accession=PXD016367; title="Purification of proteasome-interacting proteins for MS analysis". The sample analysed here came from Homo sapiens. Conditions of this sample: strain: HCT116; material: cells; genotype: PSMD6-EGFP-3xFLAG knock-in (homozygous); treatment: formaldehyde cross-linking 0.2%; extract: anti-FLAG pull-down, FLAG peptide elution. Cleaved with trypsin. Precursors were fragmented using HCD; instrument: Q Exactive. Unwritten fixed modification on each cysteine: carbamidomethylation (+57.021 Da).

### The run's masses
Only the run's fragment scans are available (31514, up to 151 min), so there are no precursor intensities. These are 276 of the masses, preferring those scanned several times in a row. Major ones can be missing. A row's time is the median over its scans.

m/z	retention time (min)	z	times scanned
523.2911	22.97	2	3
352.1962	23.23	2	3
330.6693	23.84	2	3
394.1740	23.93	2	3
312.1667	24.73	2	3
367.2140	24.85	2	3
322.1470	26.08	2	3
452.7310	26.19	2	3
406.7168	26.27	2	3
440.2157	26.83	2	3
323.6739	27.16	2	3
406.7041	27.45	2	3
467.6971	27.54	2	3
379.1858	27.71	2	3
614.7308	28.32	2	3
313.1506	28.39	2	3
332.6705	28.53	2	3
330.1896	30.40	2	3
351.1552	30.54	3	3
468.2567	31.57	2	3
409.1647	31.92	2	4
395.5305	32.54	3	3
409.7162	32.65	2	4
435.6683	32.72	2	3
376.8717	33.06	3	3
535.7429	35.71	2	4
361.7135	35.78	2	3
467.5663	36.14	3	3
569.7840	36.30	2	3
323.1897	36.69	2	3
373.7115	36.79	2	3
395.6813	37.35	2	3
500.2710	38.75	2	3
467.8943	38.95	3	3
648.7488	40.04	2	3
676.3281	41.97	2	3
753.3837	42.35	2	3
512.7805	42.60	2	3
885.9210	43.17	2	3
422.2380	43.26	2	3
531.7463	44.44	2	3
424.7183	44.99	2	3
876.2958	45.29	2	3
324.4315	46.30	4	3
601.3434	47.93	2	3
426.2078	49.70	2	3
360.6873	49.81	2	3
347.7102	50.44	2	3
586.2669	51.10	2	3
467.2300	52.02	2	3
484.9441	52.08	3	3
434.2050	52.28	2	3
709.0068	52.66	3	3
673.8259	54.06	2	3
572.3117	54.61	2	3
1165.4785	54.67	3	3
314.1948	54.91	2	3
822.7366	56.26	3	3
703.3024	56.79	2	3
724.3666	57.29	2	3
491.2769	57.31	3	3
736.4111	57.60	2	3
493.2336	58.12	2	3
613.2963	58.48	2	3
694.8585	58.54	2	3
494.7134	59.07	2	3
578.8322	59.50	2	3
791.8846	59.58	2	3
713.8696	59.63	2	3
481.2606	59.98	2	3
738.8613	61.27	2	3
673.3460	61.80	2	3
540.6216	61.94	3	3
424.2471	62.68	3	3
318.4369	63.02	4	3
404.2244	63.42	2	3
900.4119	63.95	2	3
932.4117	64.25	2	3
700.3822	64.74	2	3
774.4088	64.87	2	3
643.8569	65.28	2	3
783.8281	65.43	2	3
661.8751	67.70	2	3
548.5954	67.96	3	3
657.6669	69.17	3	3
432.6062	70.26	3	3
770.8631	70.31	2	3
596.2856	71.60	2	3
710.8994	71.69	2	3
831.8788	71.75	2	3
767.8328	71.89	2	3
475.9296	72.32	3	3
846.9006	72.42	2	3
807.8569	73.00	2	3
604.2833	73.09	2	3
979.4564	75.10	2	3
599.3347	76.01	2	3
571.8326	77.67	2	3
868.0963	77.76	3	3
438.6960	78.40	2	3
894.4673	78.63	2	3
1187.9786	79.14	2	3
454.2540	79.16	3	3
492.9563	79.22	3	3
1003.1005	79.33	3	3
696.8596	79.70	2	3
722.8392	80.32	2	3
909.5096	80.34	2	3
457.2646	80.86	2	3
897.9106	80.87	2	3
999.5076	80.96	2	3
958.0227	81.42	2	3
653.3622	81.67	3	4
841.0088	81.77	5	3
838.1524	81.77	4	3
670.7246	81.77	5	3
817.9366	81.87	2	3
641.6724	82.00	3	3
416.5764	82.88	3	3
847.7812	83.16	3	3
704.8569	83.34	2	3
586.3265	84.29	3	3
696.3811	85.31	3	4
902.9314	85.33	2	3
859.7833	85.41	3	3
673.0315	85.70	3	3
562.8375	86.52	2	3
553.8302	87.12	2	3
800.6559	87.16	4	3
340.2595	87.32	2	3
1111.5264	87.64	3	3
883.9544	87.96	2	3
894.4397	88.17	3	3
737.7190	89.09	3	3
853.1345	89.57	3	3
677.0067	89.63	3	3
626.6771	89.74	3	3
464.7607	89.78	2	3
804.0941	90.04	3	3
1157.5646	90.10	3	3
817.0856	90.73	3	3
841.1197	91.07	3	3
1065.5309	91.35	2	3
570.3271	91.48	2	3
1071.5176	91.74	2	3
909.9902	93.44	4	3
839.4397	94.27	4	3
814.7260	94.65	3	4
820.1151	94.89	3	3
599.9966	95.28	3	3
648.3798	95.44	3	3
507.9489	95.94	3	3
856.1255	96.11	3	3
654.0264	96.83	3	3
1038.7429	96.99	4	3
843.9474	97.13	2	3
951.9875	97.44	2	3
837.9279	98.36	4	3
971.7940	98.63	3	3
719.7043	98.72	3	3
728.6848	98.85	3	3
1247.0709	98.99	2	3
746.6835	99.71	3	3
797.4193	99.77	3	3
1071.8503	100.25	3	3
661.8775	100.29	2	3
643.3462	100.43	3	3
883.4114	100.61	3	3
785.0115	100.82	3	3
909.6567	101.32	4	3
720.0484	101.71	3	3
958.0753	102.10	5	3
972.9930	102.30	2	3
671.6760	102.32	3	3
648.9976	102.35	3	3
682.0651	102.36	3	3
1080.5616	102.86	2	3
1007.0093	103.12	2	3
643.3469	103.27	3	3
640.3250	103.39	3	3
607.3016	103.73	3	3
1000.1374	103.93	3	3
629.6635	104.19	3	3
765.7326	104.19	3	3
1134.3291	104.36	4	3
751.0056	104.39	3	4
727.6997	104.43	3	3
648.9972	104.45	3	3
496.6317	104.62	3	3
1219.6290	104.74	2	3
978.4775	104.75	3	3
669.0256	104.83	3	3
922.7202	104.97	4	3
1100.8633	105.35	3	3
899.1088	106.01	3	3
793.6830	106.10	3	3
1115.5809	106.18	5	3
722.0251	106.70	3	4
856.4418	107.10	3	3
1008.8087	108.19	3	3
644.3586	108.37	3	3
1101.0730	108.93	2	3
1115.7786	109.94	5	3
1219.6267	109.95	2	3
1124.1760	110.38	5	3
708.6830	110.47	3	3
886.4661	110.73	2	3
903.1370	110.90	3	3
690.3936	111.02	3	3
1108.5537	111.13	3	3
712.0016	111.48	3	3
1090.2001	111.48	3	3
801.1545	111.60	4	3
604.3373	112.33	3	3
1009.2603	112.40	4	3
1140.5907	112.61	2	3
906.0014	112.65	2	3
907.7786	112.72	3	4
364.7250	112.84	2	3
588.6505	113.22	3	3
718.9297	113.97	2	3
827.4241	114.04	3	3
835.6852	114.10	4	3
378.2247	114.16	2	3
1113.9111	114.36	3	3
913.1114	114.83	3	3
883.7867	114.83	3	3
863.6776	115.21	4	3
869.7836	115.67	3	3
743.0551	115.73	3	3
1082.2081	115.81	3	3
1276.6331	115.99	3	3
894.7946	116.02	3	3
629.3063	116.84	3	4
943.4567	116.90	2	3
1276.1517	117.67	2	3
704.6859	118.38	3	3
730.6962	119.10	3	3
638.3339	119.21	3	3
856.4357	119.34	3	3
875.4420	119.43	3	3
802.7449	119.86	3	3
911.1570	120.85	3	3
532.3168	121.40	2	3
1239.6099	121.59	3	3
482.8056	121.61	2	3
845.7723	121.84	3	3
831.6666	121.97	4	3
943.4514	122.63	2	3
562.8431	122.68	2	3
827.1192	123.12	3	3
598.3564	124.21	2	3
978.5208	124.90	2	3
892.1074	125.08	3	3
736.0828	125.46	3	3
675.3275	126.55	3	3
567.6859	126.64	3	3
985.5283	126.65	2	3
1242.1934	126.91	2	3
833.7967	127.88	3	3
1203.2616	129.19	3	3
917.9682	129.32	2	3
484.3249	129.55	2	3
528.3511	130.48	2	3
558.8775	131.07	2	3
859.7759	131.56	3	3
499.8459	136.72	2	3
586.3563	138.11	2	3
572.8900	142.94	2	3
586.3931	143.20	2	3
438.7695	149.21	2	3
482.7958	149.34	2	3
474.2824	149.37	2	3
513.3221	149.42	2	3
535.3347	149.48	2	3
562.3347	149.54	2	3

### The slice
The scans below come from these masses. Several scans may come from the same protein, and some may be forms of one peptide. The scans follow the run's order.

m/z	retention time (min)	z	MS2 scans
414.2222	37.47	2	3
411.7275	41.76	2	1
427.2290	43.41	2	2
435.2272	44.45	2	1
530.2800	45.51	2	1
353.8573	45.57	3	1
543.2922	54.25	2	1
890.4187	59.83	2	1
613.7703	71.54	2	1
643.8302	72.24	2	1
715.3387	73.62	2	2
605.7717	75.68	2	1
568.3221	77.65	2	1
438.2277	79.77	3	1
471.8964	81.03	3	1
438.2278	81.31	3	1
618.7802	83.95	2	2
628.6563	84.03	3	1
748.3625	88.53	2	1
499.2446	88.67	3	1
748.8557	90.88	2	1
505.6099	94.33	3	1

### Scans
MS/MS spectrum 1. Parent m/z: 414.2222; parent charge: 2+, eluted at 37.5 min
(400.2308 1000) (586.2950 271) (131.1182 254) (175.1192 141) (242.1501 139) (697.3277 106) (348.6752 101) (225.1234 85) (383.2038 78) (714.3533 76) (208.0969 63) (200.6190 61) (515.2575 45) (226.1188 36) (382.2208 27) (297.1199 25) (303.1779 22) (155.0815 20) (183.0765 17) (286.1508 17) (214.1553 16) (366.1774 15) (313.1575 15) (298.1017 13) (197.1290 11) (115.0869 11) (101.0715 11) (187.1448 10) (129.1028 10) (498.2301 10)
Assignments: 175.1192 y1 +R, 303.1779 y2 +Q, 400.2308 y3 +P, 515.2575 y4 +D, 586.2950 y5 +A, 714.3533 y6 +Q, 242.1501 b2 +LQ, 286.1508 y2-17, 382.2208 y3-18, 383.2038 y3-17, 498.2301 y4-17, 697.3277 y6-17, 348.6752 y6-18(2+), 225.1234 b2-17, 214.1553 a2, 226.1188 internal-PQ, 101.0715 imm. Q
Proposed peptide: LQADPQR
Est. probability: 99%
Other contenders: none close
Source protein: Alpha-galactosidase A (GLA, P06280)

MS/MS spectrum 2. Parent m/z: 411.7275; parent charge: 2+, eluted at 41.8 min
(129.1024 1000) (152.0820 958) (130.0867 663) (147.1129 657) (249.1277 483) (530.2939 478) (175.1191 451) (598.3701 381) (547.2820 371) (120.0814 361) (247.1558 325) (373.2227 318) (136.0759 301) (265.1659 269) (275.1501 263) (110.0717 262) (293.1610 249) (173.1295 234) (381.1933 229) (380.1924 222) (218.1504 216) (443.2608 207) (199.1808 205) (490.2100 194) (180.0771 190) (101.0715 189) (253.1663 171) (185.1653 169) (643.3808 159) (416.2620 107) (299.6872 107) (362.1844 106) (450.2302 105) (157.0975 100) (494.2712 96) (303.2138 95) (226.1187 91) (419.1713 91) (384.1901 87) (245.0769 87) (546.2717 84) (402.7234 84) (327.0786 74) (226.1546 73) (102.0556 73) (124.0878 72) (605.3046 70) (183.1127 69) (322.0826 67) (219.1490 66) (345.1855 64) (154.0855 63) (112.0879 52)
Assignments: 147.1129 y1 +K, 218.1504 y2 +A, 443.2608 y4 +PQ, 530.2939 y5 +S, 643.3808 y6 +I, 180.0771 b1 +(+42.01)-H, 293.1610 b2 +I, 380.1924 b3 +S, 605.3046 b5 +PQ, 129.1024 y1-18, 130.0867 y1-17, 275.1501 b2-18, 362.1844 b3-18, 152.0820 a1, 265.1659 a2, 402.7234 precursor-18(2+), 226.1187 internal-PQ, 384.1901 internal-SPQA, 101.0715 imm. Q, 110.0717 imm. H
Proposed peptide: (+42.01)-HISPQAK
Est. probability: 85%
Other contenders: none close
Source protein: Alpha-galactosidase A (GLA, P06280)

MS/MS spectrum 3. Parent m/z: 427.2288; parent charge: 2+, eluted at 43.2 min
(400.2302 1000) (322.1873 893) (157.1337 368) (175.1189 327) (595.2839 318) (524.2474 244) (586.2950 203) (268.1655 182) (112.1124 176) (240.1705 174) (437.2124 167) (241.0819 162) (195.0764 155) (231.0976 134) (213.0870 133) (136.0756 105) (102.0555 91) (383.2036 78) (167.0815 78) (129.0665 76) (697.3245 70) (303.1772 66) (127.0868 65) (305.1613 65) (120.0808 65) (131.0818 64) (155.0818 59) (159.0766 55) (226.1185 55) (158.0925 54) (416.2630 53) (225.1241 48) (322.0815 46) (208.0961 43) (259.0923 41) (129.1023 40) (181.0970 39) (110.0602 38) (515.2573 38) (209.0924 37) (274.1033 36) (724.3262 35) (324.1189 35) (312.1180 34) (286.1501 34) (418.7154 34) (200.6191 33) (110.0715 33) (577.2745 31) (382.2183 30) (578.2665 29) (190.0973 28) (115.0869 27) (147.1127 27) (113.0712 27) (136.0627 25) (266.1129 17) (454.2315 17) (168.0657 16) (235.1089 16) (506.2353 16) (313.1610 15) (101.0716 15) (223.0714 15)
Relative to scan 1, this peptide measures about 26.01 Da heavier. Shared peaks include scan 1's y1, y2, y3, y4 and y5. Shifted by that mass: that scan's b2 to 268.1655.
Assignments: 175.1189 y1 +R, 303.1772 y2 +Q, 400.2302 y3 +P, 515.2573 y4 +D, 586.2950 y5 +A, 268.1655 b2 +(+26.02)-LQ, 454.2315 b4 +AD, 158.0925 y1-17, 286.1501 y2-17, 382.2183 y3-18, 383.2036 y3-17, 697.3245 y6-17, 112.1124 a1, 240.1705 a2, 418.7154 precursor-17(2+), 101.0716 imm. Q
Proposed peptide: (+26.02)-LQADPQR
Est. probability: 90%
Other contenders: none close
Source protein: Alpha-galactosidase A (GLA, P06280)

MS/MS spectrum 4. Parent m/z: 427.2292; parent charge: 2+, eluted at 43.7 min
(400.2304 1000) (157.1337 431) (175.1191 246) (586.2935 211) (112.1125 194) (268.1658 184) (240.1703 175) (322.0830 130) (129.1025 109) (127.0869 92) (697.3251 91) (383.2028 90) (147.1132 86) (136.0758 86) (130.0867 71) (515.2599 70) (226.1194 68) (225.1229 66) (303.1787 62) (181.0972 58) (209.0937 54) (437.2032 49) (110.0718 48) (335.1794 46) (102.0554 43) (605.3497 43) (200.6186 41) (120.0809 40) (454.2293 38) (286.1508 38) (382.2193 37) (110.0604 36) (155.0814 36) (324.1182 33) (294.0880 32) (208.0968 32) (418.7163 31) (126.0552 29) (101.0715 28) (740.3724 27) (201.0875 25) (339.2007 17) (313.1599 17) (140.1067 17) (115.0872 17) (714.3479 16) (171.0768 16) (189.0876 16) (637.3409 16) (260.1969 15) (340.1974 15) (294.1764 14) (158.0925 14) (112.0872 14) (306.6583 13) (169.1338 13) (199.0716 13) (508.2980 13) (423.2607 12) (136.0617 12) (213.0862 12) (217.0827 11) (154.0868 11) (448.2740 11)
Same precursor as scan 3. Shared peaks include scan 3's b2, b4, y1, y2, y3, y4 and y5.
Assignments: 175.1191 y1 +R, 303.1787 y2 +Q, 400.2304 y3 +P, 515.2599 y4 +D, 586.2935 y5 +A, 714.3479 y6 +Q, 140.1067 b1 +(+26.02)-L, 268.1658 b2 +Q, 339.2007 b3 +A, 454.2293 b4 +D, 158.0925 y1-17, 286.1508 y2-17, 382.2193 y3-18, 383.2028 y3-17, 697.3251 y6-17, 437.2032 b4-17, 112.1125 a1, 240.1703 a2, 418.7163 precursor-17(2+), 213.0862 internal-DP, 226.1194 internal-PQ, 101.0715 imm. Q, 112.0872 imm. R-17
Proposed peptide: (+26.02)-LQADPQR
Est. probability: 90%
Other contenders: none close
Source protein: Alpha-galactosidase A (GLA, P06280)

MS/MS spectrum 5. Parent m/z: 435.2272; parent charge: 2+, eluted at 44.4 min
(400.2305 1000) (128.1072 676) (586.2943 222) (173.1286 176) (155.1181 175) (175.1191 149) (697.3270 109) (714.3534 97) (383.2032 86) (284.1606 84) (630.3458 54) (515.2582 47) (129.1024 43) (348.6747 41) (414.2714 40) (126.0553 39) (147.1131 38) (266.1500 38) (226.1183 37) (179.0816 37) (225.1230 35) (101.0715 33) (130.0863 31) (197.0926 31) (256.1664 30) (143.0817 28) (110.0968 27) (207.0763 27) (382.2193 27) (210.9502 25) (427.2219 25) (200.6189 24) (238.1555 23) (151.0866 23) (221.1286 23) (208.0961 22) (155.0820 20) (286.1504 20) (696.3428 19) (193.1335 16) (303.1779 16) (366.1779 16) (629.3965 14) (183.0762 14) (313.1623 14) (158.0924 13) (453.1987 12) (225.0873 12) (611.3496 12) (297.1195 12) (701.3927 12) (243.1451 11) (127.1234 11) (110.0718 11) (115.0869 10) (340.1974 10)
Relative to scan 1, the neutral mass is about 42.01 Da heavier. The peaks in common include that scan's y1, y2, y3, y4, y5 and y6. Moved by the same mass: that scan's b2 to 284.1606.
Assignments: 175.1191 y1 +R, 303.1779 y2 +Q, 400.2305 y3 +P, 515.2582 y4 +D, 586.2943 y5 +A, 714.3534 y6 +Q, 284.1606 b2 +(+42.01)-LQ, 158.0924 y1-17, 286.1504 y2-17, 382.2193 y3-18, 383.2032 y3-17, 696.3428 y6-18, 697.3270 y6-17, 348.6747 y6-18(2+), 266.1500 b2-18, 453.1987 b4-17, 128.1072 a1, 256.1664 a2, 226.1183 internal-PQ, 101.0715 imm. Q
Proposed peptide: (+42.01)-LQADPQR
Est. probability: 90%
Other contenders: none close
Source protein: Alpha-galactosidase A (GLA, P06280)

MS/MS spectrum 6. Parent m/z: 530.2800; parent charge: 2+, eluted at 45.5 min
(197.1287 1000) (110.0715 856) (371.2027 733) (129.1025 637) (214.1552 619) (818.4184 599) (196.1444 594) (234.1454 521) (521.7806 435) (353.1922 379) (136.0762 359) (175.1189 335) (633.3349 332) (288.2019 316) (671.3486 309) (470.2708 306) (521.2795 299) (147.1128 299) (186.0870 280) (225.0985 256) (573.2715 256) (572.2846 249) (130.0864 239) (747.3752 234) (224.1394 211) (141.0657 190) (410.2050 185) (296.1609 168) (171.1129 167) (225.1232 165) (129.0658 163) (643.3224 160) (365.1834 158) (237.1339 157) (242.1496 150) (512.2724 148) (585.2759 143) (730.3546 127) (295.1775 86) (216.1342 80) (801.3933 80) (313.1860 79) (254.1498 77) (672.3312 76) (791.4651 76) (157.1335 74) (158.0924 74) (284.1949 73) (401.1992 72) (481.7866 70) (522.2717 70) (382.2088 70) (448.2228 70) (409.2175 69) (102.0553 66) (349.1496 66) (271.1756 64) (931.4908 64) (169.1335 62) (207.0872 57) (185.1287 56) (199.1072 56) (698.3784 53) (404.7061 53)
Assignments: 147.1128 y1 +K, 234.1454 y2 +S, 371.2027 y3 +H, 470.2708 y4 +V, 633.3349 y5 +Y, 747.3752 y6 +N, 818.4184 y7 +A, 931.4908 y8 +L, 242.1496 b2 +QL, 313.1860 b3 +A, 129.1025 y1-18, 130.0864 y1-17, 216.1342 y2-18, 353.1922 y3-18, 730.3546 y6-17, 365.1834 y6-18(2+), 801.3933 y7-17, 401.1992 y7-17(2+), 224.1394 b2-18, 225.1232 b2-17, 295.1775 b3-18, 296.1609 b3-17, 409.2175 b4-18, 410.2050 b4-17, 572.2846 b5-18, 573.2715 b5-17, 671.3486 b6-18, 672.3312 b6-17, 404.7061 b7-18(2+), 448.2228 b8-18(2+), 214.1552 a2, 521.2795 precursor-18(2+), 157.1335 internal-LA-28, 158.0924 internal-AN-28, 185.1287 internal-LA, 186.0870 internal-AN, 207.0872 internal-HS-18, 225.0985 internal-HS, 237.1339 internal-VH, 349.1496 internal-ANY, 110.0715 imm. H, 136.0762 imm. Y
Proposed peptide: QLANYVHSK
Est. probability: 90%
Other contenders: none close
Source protein: Alpha-galactosidase A (GLA, P06280)

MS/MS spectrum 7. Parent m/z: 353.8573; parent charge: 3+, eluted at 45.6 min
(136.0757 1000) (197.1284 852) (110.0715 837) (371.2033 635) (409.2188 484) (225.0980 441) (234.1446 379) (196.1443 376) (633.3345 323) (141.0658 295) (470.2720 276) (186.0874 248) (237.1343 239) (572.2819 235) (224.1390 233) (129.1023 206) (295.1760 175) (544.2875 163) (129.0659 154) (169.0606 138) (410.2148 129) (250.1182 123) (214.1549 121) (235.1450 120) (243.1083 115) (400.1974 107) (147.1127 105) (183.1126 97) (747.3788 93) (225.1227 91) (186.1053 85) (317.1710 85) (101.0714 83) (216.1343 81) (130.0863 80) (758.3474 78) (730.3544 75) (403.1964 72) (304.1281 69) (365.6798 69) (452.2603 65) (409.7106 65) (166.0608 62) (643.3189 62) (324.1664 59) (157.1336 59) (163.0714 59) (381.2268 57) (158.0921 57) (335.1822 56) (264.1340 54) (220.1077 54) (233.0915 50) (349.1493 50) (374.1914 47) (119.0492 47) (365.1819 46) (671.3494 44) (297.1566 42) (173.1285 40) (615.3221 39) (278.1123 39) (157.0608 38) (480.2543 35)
The same neutral mass as scan 6, in a different charge state and at about the same time. The peaks in common include that scan's y1, y2, y3, y4, y5 and y6.
Assignments: 147.1127 y1 +K, 234.1446 y2 +S, 371.2033 y3 +H, 186.1053 y3(2+), 470.2720 y4 +V, 633.3345 y5 +Y, 317.1710 y5(2+), 747.3788 y6 +N, 374.1914 y6(2+), 409.7106 y7(2+) +A, 129.1023 y1-18, 130.0863 y1-17, 216.1343 y2-18, 452.2603 y4-18, 615.3221 y5-18, 730.3544 y6-17, 365.6798 y6-17(2+), 224.1390 b2-18, 225.1227 b2-17, 295.1760 b3-18, 409.2188 b4-18, 572.2819 b5-18, 671.3494 b6-18, 101.0714 a1, 214.1549 a2, 158.0921 internal-AN-28, 186.0874 internal-AN, 225.0980 internal-HS, 237.1343 internal-VH, 250.1182 internal-NY-28, 278.1123 internal-NY, 324.1664 internal-VHS, 349.1493 internal-ANY, 400.1974 internal-YVH, 110.0715 imm. H, 136.0757 imm. Y
Proposed peptide: QLANYVHSK
Est. probability: 99%
Other contenders: none close
Source protein: Alpha-galactosidase A (GLA, P06280)

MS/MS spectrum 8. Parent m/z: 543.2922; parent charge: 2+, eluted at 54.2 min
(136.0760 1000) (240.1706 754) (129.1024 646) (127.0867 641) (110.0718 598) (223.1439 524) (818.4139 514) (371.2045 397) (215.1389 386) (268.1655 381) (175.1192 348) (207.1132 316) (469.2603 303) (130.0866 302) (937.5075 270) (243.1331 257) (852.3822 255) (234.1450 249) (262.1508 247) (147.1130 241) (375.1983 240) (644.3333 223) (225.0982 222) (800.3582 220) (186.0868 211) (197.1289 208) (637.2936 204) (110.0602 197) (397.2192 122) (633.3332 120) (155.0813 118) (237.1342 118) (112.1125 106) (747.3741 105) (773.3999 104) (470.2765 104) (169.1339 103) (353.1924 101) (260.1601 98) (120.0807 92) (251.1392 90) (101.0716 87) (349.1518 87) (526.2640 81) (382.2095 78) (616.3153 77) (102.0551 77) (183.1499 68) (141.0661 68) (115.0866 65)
Against scan 7, this peptide measures about 26.02 Da heavier. Shared peaks include that scan's y1, y2, y3, y4, y5 and y6.
Assignments: 147.1130 y1 +K, 234.1450 y2 +S, 371.2045 y3 +H, 470.2765 y4 +V, 633.3332 y5 +Y, 747.3741 y6 +N, 818.4139 y7 +A, 155.0813 b1 +(+26.02)-Q, 268.1655 b2 +L, 616.3153 b5 +ANY, 129.1024 y1-18, 130.0866 y1-17, 353.1924 y3-18, 251.1392 b2-17, 127.0867 a1, 240.1706 a2, 186.0868 internal-AN, 225.0982 internal-HS, 237.1342 internal-VH, 349.1518 internal-ANY, 101.0716 imm. Q, 110.0718 imm. H, 136.0760 imm. Y
Proposed peptide: (+26.02)-QLANYVHSK
Est. probability: 90%
Other contenders: none close
Source protein: Alpha-galactosidase A (GLA, P06280)

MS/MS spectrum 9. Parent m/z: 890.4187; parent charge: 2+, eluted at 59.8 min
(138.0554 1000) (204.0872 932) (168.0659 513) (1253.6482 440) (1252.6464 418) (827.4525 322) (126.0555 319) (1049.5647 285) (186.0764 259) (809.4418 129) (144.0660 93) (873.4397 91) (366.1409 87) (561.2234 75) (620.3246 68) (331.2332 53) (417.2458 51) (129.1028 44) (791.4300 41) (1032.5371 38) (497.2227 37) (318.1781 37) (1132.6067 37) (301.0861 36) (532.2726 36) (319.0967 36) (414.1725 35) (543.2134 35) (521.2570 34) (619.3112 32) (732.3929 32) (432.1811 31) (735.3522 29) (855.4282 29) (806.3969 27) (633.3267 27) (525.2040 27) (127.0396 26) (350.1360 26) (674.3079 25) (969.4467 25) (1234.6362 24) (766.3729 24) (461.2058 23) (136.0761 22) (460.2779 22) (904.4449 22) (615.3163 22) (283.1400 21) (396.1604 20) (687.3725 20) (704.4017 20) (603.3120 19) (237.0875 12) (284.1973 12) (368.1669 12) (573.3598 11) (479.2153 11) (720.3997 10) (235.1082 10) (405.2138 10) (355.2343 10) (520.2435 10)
Assignments: 318.1781 y3 +GNK, 417.2458 y4 +V, 532.2726 y5 +D, 603.3120 y6 +A, 766.3729 y7 +Y, 284.1973 b3 +LGI, 633.3267 b6 +YAD, 732.3929 b7 +V, 129.1028 y1-18, 615.3163 b6-18, 704.4017 a7, 138.0554 oxonium HexNAc fragment, 144.0660 oxonium HexNAc fragment, 168.0659 oxonium HexNAc-2H2O, 186.0764 oxonium HexNAc-H2O, 204.0872 oxonium HexNAc, 366.1409 oxonium HexHexNAc, 1049.5647 Y0, 1252.6464 Y1, 235.1082 internal-YA, 350.1360 internal-YAD, 405.2138 internal-GIYA, 136.0761 imm. Y, 1253.6482 Y1 13C
Proposed peptide: LGIYADVGN(+730.26)K
Est. probability: 90%
Other contenders: none close
Source protein: Alpha-galactosidase A (GLA, P06280)

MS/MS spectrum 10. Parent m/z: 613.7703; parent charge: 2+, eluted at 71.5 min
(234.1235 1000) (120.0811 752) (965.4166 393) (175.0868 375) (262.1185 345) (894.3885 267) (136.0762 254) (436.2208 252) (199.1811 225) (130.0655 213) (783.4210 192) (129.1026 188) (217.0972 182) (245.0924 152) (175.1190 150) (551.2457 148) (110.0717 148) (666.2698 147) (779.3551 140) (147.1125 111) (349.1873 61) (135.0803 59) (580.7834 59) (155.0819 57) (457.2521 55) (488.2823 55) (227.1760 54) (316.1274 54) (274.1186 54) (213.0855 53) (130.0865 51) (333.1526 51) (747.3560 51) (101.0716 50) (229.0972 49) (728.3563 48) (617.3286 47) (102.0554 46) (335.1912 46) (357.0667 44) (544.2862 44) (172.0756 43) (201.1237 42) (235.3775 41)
Assignments: 147.1125 y1 +K, 349.1873 y2 +W(+15.99), 436.2208 y3 +S, 551.2457 y4 +D, 666.2698 y5 +D, 779.3551 y6 +I, 894.3885 y7 +D, 965.4166 y8 +A, 262.1185 b2 +NF, 333.1526 b3 +A, 129.1026 y1-18, 130.0865 y1-17, 245.0924 b2-17, 316.1274 b3-17, 234.1235 a2, 120.0811 imm. F
Proposed peptide: NFADIDDSW(+15.99)K
Est. probability: 90%
Other contenders: none close
Source protein: Alpha-galactosidase A (GLA, P06280)

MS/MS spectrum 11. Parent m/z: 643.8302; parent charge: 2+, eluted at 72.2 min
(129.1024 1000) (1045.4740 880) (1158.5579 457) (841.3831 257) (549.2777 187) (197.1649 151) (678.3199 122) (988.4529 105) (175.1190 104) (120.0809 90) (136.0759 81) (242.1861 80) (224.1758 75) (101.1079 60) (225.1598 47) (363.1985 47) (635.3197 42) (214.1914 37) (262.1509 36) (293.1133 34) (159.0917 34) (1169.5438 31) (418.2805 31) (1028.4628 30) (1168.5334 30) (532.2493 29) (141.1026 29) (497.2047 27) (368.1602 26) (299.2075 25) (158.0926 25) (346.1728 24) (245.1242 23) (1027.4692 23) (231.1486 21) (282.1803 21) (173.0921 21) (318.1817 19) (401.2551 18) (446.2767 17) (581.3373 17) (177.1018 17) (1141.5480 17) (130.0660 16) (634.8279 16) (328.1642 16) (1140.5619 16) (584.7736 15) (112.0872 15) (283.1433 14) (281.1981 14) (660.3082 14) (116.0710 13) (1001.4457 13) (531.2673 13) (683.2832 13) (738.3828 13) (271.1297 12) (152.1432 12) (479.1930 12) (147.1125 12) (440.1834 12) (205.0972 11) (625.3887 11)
Assignments: 175.1190 y1 +R, 262.1509 y2 +S, 363.1985 y3 +T, 549.2777 y4 +W, 678.3199 y5 +E, 841.3831 y6 +Y, 988.4529 y7 +F, 1045.4740 y8 +G, 1158.5579 y9 +L, 242.1861 b2 +KL, 299.2075 b3 +G, 446.2767 b4 +F, 738.3828 b6 +YE, 158.0926 y1-17, 245.1242 y2-17, 346.1728 y3-17, 531.2673 y4-18, 532.2493 y4-17, 660.3082 y5-18, 1027.4692 y8-18, 224.1758 b2-18, 225.1598 b2-17, 281.1981 b3-18, 282.1803 b3-17, 101.1079 a1, 214.1914 a2, 418.2805 a4, 634.8279 precursor-18(2+), 635.3197 precursor-17(2+), 177.1018 internal-GF-28, 205.0972 internal-GF, 293.1133 internal-YE, 318.1817 internal-LGF, 368.1602 internal-GFY, 440.1834 internal-FYE, 479.1930 internal-YEW, 497.2047 internal-GFYE, 112.0872 imm. R-17, 120.0809 imm. F, 136.0759 imm. Y, 159.0917 imm. W
Proposed peptide: KLGFYEWTSR
Est. probability: 99%
Other contenders: none close
Source protein: Alpha-galactosidase A (GLA, P06280)

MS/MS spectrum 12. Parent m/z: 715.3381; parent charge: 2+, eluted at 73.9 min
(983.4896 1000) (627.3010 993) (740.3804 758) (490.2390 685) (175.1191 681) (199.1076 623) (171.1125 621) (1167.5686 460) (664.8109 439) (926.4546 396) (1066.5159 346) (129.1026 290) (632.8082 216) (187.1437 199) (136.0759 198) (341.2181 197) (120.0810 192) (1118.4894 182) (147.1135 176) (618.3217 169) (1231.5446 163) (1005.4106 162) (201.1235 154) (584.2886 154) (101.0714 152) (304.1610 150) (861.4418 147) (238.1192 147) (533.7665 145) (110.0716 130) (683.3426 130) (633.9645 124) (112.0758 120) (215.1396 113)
Assignments: 175.1191 y1 +R, 304.1610 y2 +E, 490.2390 y3 +W, 627.3010 y4 +H, 740.3804 y5 +L, 926.4546 y6 +W, 983.4896 y7 +G, 1231.5446 y9 +TM(+15.99), 664.8109 y10(2+) +P, 199.1076 b2 +TP, 1066.5159 y8-64, 1167.5686 y9-64, 632.8082 y10-64(2+), 171.1125 a2, 110.0716 imm. H
Proposed peptide: TPTM(+15.99)GWLHWER
Est. probability: 99%
Other contenders: none close
Source protein: Alpha-galactosidase A (GLA, P06280)

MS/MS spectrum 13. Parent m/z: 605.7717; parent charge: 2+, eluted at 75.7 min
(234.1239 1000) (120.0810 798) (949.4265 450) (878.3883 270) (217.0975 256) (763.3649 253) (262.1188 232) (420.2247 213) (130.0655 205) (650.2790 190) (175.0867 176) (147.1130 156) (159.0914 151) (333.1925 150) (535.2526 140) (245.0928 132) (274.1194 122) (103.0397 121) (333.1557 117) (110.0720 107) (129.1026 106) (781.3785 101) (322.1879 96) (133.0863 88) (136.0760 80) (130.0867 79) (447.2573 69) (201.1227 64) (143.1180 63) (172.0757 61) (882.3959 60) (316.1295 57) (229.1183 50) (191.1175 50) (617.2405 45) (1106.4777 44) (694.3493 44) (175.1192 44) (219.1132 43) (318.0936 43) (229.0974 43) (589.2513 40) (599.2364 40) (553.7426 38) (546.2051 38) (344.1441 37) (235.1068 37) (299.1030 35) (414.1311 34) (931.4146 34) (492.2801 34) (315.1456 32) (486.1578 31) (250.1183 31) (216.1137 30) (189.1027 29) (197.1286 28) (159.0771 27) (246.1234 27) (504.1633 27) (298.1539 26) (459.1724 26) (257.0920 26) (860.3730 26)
Relative to scan 10, the neutral mass is about 16.00 Da lighter. The peaks in common include that scan's b2, b3 and y1. Shifted by that mass: scan 10's y2 to 333.1925, y3 to 420.2247, y4 to 535.2526, y5 to 650.2790, y6 to 763.3649.
Assignments: 147.1130 y1 +K, 333.1925 y2 +W, 420.2247 y3 +S, 535.2526 y4 +D, 650.2790 y5 +D, 763.3649 y6 +I, 878.3883 y7 +D, 949.4265 y8 +A, 262.1188 b2 +NF, 333.1557 b3 +A, 129.1026 y1-18, 130.0867 y1-17, 860.3730 y7-18, 931.4146 y8-18, 245.0928 b2-17, 315.1456 b3-18, 316.1295 b3-17, 234.1239 a2, 191.1175 internal-FA-28, 201.1227 internal-DI-28, 219.1132 internal-FA, 229.1183 internal-DI, 246.1234 internal-SW-28, 274.1194 internal-SW, 318.0936 internal-DDS, 344.1441 internal-DID, 459.1724 internal-DIDD, 120.0810 imm. F, 159.0914 imm. W
Proposed peptide: NFADIDDSWK
Est. probability: 99%
Other contenders: none close
Source protein: Alpha-galactosidase A (GLA, P06280)

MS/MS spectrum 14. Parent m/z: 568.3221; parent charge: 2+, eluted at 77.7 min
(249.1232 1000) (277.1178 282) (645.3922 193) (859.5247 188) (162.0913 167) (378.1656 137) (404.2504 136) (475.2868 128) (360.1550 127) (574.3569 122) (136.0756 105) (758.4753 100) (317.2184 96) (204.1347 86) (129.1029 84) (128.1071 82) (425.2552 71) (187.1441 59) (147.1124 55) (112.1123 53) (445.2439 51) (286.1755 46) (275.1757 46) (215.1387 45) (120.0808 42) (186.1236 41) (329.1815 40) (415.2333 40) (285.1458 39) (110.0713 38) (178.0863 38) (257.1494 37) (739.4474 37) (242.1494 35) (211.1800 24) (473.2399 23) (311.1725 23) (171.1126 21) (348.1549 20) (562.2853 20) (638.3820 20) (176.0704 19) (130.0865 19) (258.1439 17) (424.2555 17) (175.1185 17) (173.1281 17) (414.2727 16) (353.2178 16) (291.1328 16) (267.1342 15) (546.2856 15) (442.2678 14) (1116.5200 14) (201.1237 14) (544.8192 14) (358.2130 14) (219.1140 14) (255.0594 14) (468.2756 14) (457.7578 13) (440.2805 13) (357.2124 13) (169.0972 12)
Assignments: 147.1124 y1 +K, 204.1347 y2 +G, 317.2184 y3 +L, 404.2504 y4 +S, 475.2868 y5 +A, 574.3569 y6 +V, 645.3922 y7 +A, 758.4753 y8 +I, 859.5247 y9 +T, 277.1178 b2 +(+26.02)-SY, 378.1656 b3 +T, 562.2853 b5 +IA, 129.1029 y1-18, 130.0865 y1-17, 186.1236 y2-18, 360.1550 b3-18, 473.2399 b4-18, 249.1232 a2, 171.1126 internal-AV, 173.1281 internal-SL-28, 187.1441 internal-TI-28, 201.1237 internal-SL, 215.1387 internal-TI, 242.1494 internal-AVA, 258.1439 internal-VAS, 286.1755 internal-TIA, 329.1815 internal-AVAS, 136.0756 imm. Y
Proposed peptide: (+26.02)-SYTIAVASLGK
Est. probability: 80%
Other contenders: none close
Source protein: Alpha-galactosidase A (GLA, P06280), if the peptide is right

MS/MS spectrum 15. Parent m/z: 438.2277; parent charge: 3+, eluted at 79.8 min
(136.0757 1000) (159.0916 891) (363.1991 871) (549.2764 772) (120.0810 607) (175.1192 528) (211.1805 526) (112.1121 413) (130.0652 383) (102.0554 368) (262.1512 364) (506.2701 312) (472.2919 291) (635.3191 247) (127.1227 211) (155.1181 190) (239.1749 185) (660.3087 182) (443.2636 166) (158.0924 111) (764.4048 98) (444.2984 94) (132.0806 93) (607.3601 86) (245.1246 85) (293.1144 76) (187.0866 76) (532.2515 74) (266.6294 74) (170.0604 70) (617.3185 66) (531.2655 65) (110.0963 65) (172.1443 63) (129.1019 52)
Compared with scan 11, the neutral mass is about 26.02 Da heavier. Shared peaks include scan 11's y1, y2, y3 and y4. Moved by the same mass: that scan's b4 to 472.2919, b6 to 764.4048.
Assignments: 175.1192 y1 +R, 262.1512 y2 +S, 363.1991 y3 +T, 549.2764 y4 +W, 155.1181 b1 +(+26.02)-K, 472.2919 b4 +LGF, 764.4048 b6 +YE, 158.0924 y1-17, 245.1246 y2-17, 531.2655 y4-18, 532.2515 y4-17, 266.6294 y4-17(2+), 660.3087 y5-18, 127.1227 a1, 444.2984 a4, 293.1144 internal-YE, 102.0554 imm. E, 120.0810 imm. F, 136.0757 imm. Y, 159.0916 imm. W
Proposed peptide: (+26.02)-KLGFYEWTSR
Est. probability: 90%
Other contenders: none close
Source protein: Alpha-galactosidase A (GLA, P06280)

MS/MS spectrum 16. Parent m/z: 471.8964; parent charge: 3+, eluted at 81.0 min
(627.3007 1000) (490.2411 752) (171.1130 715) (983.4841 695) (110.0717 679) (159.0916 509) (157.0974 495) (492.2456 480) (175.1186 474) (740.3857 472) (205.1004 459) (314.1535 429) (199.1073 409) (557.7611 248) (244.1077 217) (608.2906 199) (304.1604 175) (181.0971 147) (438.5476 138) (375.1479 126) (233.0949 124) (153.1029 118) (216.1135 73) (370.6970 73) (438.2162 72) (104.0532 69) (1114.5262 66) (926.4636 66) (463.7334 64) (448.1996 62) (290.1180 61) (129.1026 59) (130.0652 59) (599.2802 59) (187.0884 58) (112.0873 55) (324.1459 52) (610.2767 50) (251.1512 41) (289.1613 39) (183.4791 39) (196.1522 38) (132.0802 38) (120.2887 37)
Relative to scan 12, this peptide measures about 15.99 Da lighter. The peaks in common include scan 12's b2, y1, y2, y3, y4, y5, y6 and y7.
Assignments: 175.1186 y1 +R, 304.1604 y2 +E, 490.2411 y3 +W, 627.3007 y4 +H, 314.1535 y4(2+), 740.3857 y5 +L, 370.6970 y5(2+), 926.4636 y6 +W, 463.7334 y6(2+), 983.4841 y7 +G, 492.2456 y7(2+), 1114.5262 y8 +M, 557.7611 y8(2+), 608.2906 y9(2+) +T, 438.2162 y10(3+) +P, 199.1073 b2 +TP, 610.2767 y4-17, 599.2802 y9-18(2+), 181.0971 b2-18, 171.1130 a2, 205.1004 internal-TM-28, 216.1135 internal-GW-28, 233.0949 internal-TM, 244.1077 internal-GW, 251.1512 internal-LH, 290.1180 internal-TMG, 324.1459 internal-HW, 375.1479 internal-MGW, 104.0532 imm. M, 110.0717 imm. H, 112.0873 imm. R-17, 159.0916 imm. W
Proposed peptide: TPTMGWLHWER
Est. probability: 99%
Other contenders: none close
Source protein: Alpha-galactosidase A (GLA, P06280)

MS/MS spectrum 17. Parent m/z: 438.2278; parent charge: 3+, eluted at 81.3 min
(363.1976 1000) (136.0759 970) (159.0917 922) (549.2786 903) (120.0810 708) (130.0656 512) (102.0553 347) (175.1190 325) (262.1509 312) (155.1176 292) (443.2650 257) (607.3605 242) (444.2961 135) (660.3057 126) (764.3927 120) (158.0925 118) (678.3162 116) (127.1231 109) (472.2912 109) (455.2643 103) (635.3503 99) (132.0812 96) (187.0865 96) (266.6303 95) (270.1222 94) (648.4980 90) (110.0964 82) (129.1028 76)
The same precursor as scan 15, but 2 min later. Recurring here: that scan's b1, b4, b6, y1, y2, y3 and y4.
Assignments: 175.1190 y1 +R, 262.1509 y2 +S, 363.1976 y3 +T, 549.2786 y4 +W, 678.3162 y5 +E, 155.1176 b1 +(+26.02)-K, 472.2912 b4 +LGF, 635.3503 b5 +Y, 764.3927 b6 +E, 158.0925 y1-17, 266.6303 y4-17(2+), 660.3057 y5-18, 455.2643 b4-17, 127.1231 a1, 444.2961 a4, 607.3605 a5, 102.0553 imm. E, 120.0810 imm. F, 136.0759 imm. Y, 159.0917 imm. W
Proposed peptide: (+26.02)-KLGFYEWTSR
Est. probability: 90%
Other contenders: none close
Source protein: Alpha-galactosidase A (GLA, P06280)

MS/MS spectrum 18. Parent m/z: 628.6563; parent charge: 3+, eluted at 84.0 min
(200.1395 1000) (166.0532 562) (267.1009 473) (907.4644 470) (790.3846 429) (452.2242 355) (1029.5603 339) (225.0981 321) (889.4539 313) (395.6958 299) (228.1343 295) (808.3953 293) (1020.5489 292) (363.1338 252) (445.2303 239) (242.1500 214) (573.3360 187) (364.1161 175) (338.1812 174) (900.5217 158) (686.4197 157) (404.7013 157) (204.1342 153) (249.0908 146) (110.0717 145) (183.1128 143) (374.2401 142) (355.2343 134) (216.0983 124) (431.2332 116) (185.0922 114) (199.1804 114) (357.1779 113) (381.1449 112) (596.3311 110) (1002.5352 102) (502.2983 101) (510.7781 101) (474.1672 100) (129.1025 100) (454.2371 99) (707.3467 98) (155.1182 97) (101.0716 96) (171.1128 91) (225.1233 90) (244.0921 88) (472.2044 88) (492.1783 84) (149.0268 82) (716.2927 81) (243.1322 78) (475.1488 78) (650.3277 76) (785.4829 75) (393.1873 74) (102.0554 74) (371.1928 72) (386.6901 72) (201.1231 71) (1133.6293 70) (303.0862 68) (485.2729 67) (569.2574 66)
Assignments: 166.0532 y1 +M(+15.99), 267.1009 y2 +T, 381.1449 y3 +N, 225.0981 b2 +SH, 338.1812 b3 +I, 452.2242 b4 +N, 650.3277 b6 +PT, 707.3467 b7 +G, 808.3953 b8 +T, 404.7013 b8(2+), 907.4644 b9 +V, 454.2371 b9(2+), 1020.5489 b10 +L, 510.7781 b10(2+), 1133.6293 b11 +L, 249.0908 y2-18, 363.1338 y3-18, 364.1161 y3-17, 492.1783 y4-18, 790.3846 b8-18, 395.6958 b8-18(2+), 889.4539 b9-18, 445.2303 b9-18(2+), 1002.5352 b10-18, 183.1128 internal-TV-18, 200.1395 internal-IN-28, 201.1231 internal-TV, 216.0983 internal-NT, 225.1233 internal-LE-18, 228.1343 internal-IN, 242.1500 internal-LQ, 243.1322 internal-LE, 244.0921 internal-EN, 355.2343 internal-LLQ, 357.1779 internal-LEN, 371.1928 internal-QLE, 101.0716 imm. Q, 102.0554 imm. E, 110.0717 imm. H
Proposed peptide: SHINPTGTVLLQLENTM(+15.99)
Est. probability: 99%
Other contenders: none close
Source protein: Alpha-galactosidase A (GLA, P06280)

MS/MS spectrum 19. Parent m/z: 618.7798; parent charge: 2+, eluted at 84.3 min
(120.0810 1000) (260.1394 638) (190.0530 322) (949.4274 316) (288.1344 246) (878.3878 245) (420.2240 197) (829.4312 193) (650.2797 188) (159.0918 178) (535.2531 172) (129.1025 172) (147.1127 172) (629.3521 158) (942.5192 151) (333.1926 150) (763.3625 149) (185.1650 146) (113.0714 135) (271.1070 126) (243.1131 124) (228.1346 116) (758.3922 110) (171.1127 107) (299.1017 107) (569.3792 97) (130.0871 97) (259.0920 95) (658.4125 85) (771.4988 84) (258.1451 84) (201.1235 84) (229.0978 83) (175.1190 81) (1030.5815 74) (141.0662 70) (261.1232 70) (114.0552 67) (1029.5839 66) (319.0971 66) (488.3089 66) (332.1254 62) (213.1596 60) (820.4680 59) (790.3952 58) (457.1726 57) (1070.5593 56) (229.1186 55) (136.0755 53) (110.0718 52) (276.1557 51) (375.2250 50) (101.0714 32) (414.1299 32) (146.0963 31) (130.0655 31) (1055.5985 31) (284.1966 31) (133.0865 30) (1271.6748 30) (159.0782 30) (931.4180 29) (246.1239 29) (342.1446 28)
Assignments: 147.1127 y1 +K, 333.1926 y2 +W, 420.2240 y3 +S, 535.2531 y4 +D, 650.2797 y5 +D, 763.3625 y6 +I, 878.3878 y7 +D, 949.4274 y8 +A, 141.0662 b1 +(+26.02)-N, 288.1344 b2 +F, 129.1025 y1-18, 130.0871 y1-17, 931.4180 y8-18, 271.1070 b2-17, 342.1446 b3-17, 457.1726 b4-17, 113.0714 a1, 260.1394 a2, 201.1235 internal-DI-28, 229.1186 internal-DI, 120.0810 imm. F, 159.0918 imm. W
Proposed peptide: (+26.02)-NFADIDDSWK
Est. probability: 50%
Other contenders: none close
Source protein: Alpha-galactosidase A (GLA, P06280), if the peptide is right

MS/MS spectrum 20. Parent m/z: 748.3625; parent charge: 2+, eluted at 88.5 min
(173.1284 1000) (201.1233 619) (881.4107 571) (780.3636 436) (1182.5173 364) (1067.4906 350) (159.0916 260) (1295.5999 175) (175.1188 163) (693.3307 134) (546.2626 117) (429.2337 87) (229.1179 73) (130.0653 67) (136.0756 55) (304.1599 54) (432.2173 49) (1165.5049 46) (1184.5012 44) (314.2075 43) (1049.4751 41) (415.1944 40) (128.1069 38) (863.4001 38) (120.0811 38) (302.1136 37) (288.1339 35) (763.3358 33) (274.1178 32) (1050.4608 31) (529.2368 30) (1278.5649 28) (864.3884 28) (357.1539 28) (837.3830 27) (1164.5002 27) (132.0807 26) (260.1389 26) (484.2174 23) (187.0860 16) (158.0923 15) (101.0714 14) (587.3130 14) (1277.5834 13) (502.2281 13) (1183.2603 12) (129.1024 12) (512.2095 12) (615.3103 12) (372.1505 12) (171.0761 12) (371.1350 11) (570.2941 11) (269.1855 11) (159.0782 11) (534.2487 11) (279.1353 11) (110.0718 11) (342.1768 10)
Assignments: 175.1188 y1 +R, 304.1599 y2 +E, 432.2173 y3 +Q, 546.2626 y4 +N, 693.3307 y5 +F, 780.3636 y6 +S, 881.4107 y7 +T, 1067.4906 y8 +W, 534.2487 y8(2+), 1182.5173 y9 +D, 1295.5999 y10 +L, 201.1233 b2 +SI, 314.2075 b3 +L, 429.2337 b4 +D, 615.3103 b5 +W, 158.0923 y1-17, 415.1944 y3-17, 529.2368 y4-17, 763.3358 y6-17, 863.4001 y7-18, 864.3884 y7-17, 1049.4751 y8-18, 1050.4608 y8-17, 1164.5002 y9-18, 1277.5834 y10-18, 1278.5649 y10-17, 173.1284 a2, 229.1179 internal-LD, 260.1389 internal-WT-28, 274.1178 internal-DW-28, 288.1339 internal-WT, 302.1136 internal-DW, 372.1505 internal-NQE, 101.0714 imm. Q, 120.0811 imm. F, 159.0916 imm. W
Proposed peptide: SILDWTSFNQER
Est. probability: 99%
Other contenders: none close
Source protein: Alpha-galactosidase A (GLA, P06280)

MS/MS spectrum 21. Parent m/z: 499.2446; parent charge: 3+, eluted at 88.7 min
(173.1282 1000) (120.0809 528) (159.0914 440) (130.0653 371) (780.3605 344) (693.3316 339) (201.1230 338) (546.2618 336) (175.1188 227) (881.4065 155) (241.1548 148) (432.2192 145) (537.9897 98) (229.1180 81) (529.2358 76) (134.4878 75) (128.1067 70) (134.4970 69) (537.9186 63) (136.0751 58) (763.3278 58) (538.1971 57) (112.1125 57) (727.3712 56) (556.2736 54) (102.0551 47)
Same neutral mass as scan 20, in a different charge state and at about the same time. The peaks in common include that scan's b2, y1, y3, y4, y5, y6 and y7.
Assignments: 175.1188 y1 +R, 432.2192 y3 +QE, 546.2618 y4 +N, 693.3316 y5 +F, 780.3605 y6 +S, 881.4065 y7 +T, 201.1230 b2 +SI, 529.2358 y4-17, 763.3278 y6-17, 173.1282 a2, 229.1180 internal-LD, 102.0551 imm. E, 120.0809 imm. F, 159.0914 imm. W
Proposed peptide: SILDWTSFNQER
Est. probability: 99%
Other contenders: none close
Source protein: Alpha-galactosidase A (GLA, P06280)

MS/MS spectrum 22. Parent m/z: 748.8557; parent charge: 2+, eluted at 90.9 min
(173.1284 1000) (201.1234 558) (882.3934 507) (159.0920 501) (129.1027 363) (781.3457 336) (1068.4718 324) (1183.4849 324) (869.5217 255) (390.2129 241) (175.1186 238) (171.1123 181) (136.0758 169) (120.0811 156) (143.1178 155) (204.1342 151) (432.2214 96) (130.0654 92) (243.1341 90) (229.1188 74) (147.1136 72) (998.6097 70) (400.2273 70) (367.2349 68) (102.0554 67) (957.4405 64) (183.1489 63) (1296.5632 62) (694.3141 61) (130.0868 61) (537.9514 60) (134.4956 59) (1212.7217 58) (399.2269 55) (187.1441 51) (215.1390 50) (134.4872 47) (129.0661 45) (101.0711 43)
Against scan 21, this peptide measures about 0.98 Da heavier. Recurring here: that scan's b2, y1 and y3. Shifted by that mass: scan 21's y5 to 694.3141, y6 to 781.3457, y7 to 882.3934.
Assignments: 175.1186 y1 +R, 432.2214 y3 +QE, 694.3141 y5 +FN(+0.98), 781.3457 y6 +S, 882.3934 y7 +T, 1068.4718 y8 +W, 201.1234 b2 +SI, 173.1284 a2, 229.1188 internal-LD, 101.0711 imm. Q, 102.0554 imm. E, 120.0811 imm. F, 159.0920 imm. W
Proposed peptide: SILDWTSFN(+0.98)QER
Est. probability: 95%
Other contenders: none close
Source protein: Alpha-galactosidase A (GLA, P06280)

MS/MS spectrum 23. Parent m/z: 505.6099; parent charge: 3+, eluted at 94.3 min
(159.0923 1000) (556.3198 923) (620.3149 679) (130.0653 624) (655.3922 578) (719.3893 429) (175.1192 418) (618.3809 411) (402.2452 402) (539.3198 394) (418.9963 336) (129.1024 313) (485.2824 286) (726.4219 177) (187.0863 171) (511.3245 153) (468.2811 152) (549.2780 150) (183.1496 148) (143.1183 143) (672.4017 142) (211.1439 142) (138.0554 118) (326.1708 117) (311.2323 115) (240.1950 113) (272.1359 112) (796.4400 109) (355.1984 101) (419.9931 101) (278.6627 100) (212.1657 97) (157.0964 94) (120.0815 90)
Assignments: 175.1192 y1 +R, 402.2452 y3 +IN, 549.2780 y4 +M(+15.99), 620.3149 y5 +A, 719.3893 y6 +V, 211.1439 b2 +PL, 355.1984 b4 +SG, 468.2811 b5 +L, 539.3198 b6 +A, 796.4400 b8 +WA, 272.1359 y2-17, 485.2824 y4-64, 556.3198 y5-64, 655.3922 y6-64, 726.4219 y7-64, 183.1496 a2, 511.3245 a6, 159.0923 imm. W
Proposed peptide: PLSGLAWAVAM(+15.99)INR
Est. probability: 99%
Other contenders: none close
Source protein: Alpha-galactosidase A (GLA, P06280)

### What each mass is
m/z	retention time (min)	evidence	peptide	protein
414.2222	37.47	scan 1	LQADPQR	GLA
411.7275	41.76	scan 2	(+42.01)-HISPQAK	GLA
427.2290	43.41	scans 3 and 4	(+26.02)-LQADPQR	GLA
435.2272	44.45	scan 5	(+42.01)-LQADPQR	GLA
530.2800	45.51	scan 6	QLANYVHSK	GLA
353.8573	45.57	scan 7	QLANYVHSK	GLA
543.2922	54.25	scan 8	(+26.02)-QLANYVHSK	GLA
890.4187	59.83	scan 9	LGIYADVGN(+730.26)K	GLA
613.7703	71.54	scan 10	NFADIDDSW(+15.99)K	GLA
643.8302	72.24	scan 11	KLGFYEWTSR	GLA
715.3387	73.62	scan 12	TPTM(+15.99)GWLHWER	GLA
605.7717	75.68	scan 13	NFADIDDSWK	GLA
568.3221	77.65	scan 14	(+26.02)-SYTIAVASLGK (uncertain)	GLA, if the peptide is right
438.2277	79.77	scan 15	(+26.02)-KLGFYEWTSR	GLA
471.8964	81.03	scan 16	TPTMGWLHWER	GLA
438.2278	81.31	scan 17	(+26.02)-KLGFYEWTSR	GLA
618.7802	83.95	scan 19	(+26.02)-NFADIDDSWK (only a guess)	GLA, if the peptide is right
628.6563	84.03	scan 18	SHINPTGTVLLQLENTM(+15.99)	GLA
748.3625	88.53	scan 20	SILDWTSFNQER	GLA
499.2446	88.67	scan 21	SILDWTSFNQER	GLA
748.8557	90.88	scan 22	SILDWTSFN(+0.98)QER	GLA
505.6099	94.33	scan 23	PLSGLAWAVAM(+15.99)INR	GLA

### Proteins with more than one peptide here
- Scans 1, 2, 3, 4, 5, 6, 7, 8, 9, 10, 11, 12, 13, 15, 16, 17, 18, 20, 21, 22 and 23: 10 peptides of Alpha-galactosidase A (GLA, P06280). These scans cover residues 39-49, 106-112, 119-127, 131-140, 228-237, 241-252, 302-308, 343-356, 393-402 and 405-421 of its 429 residues. Scans 14 and 19 may belong here too.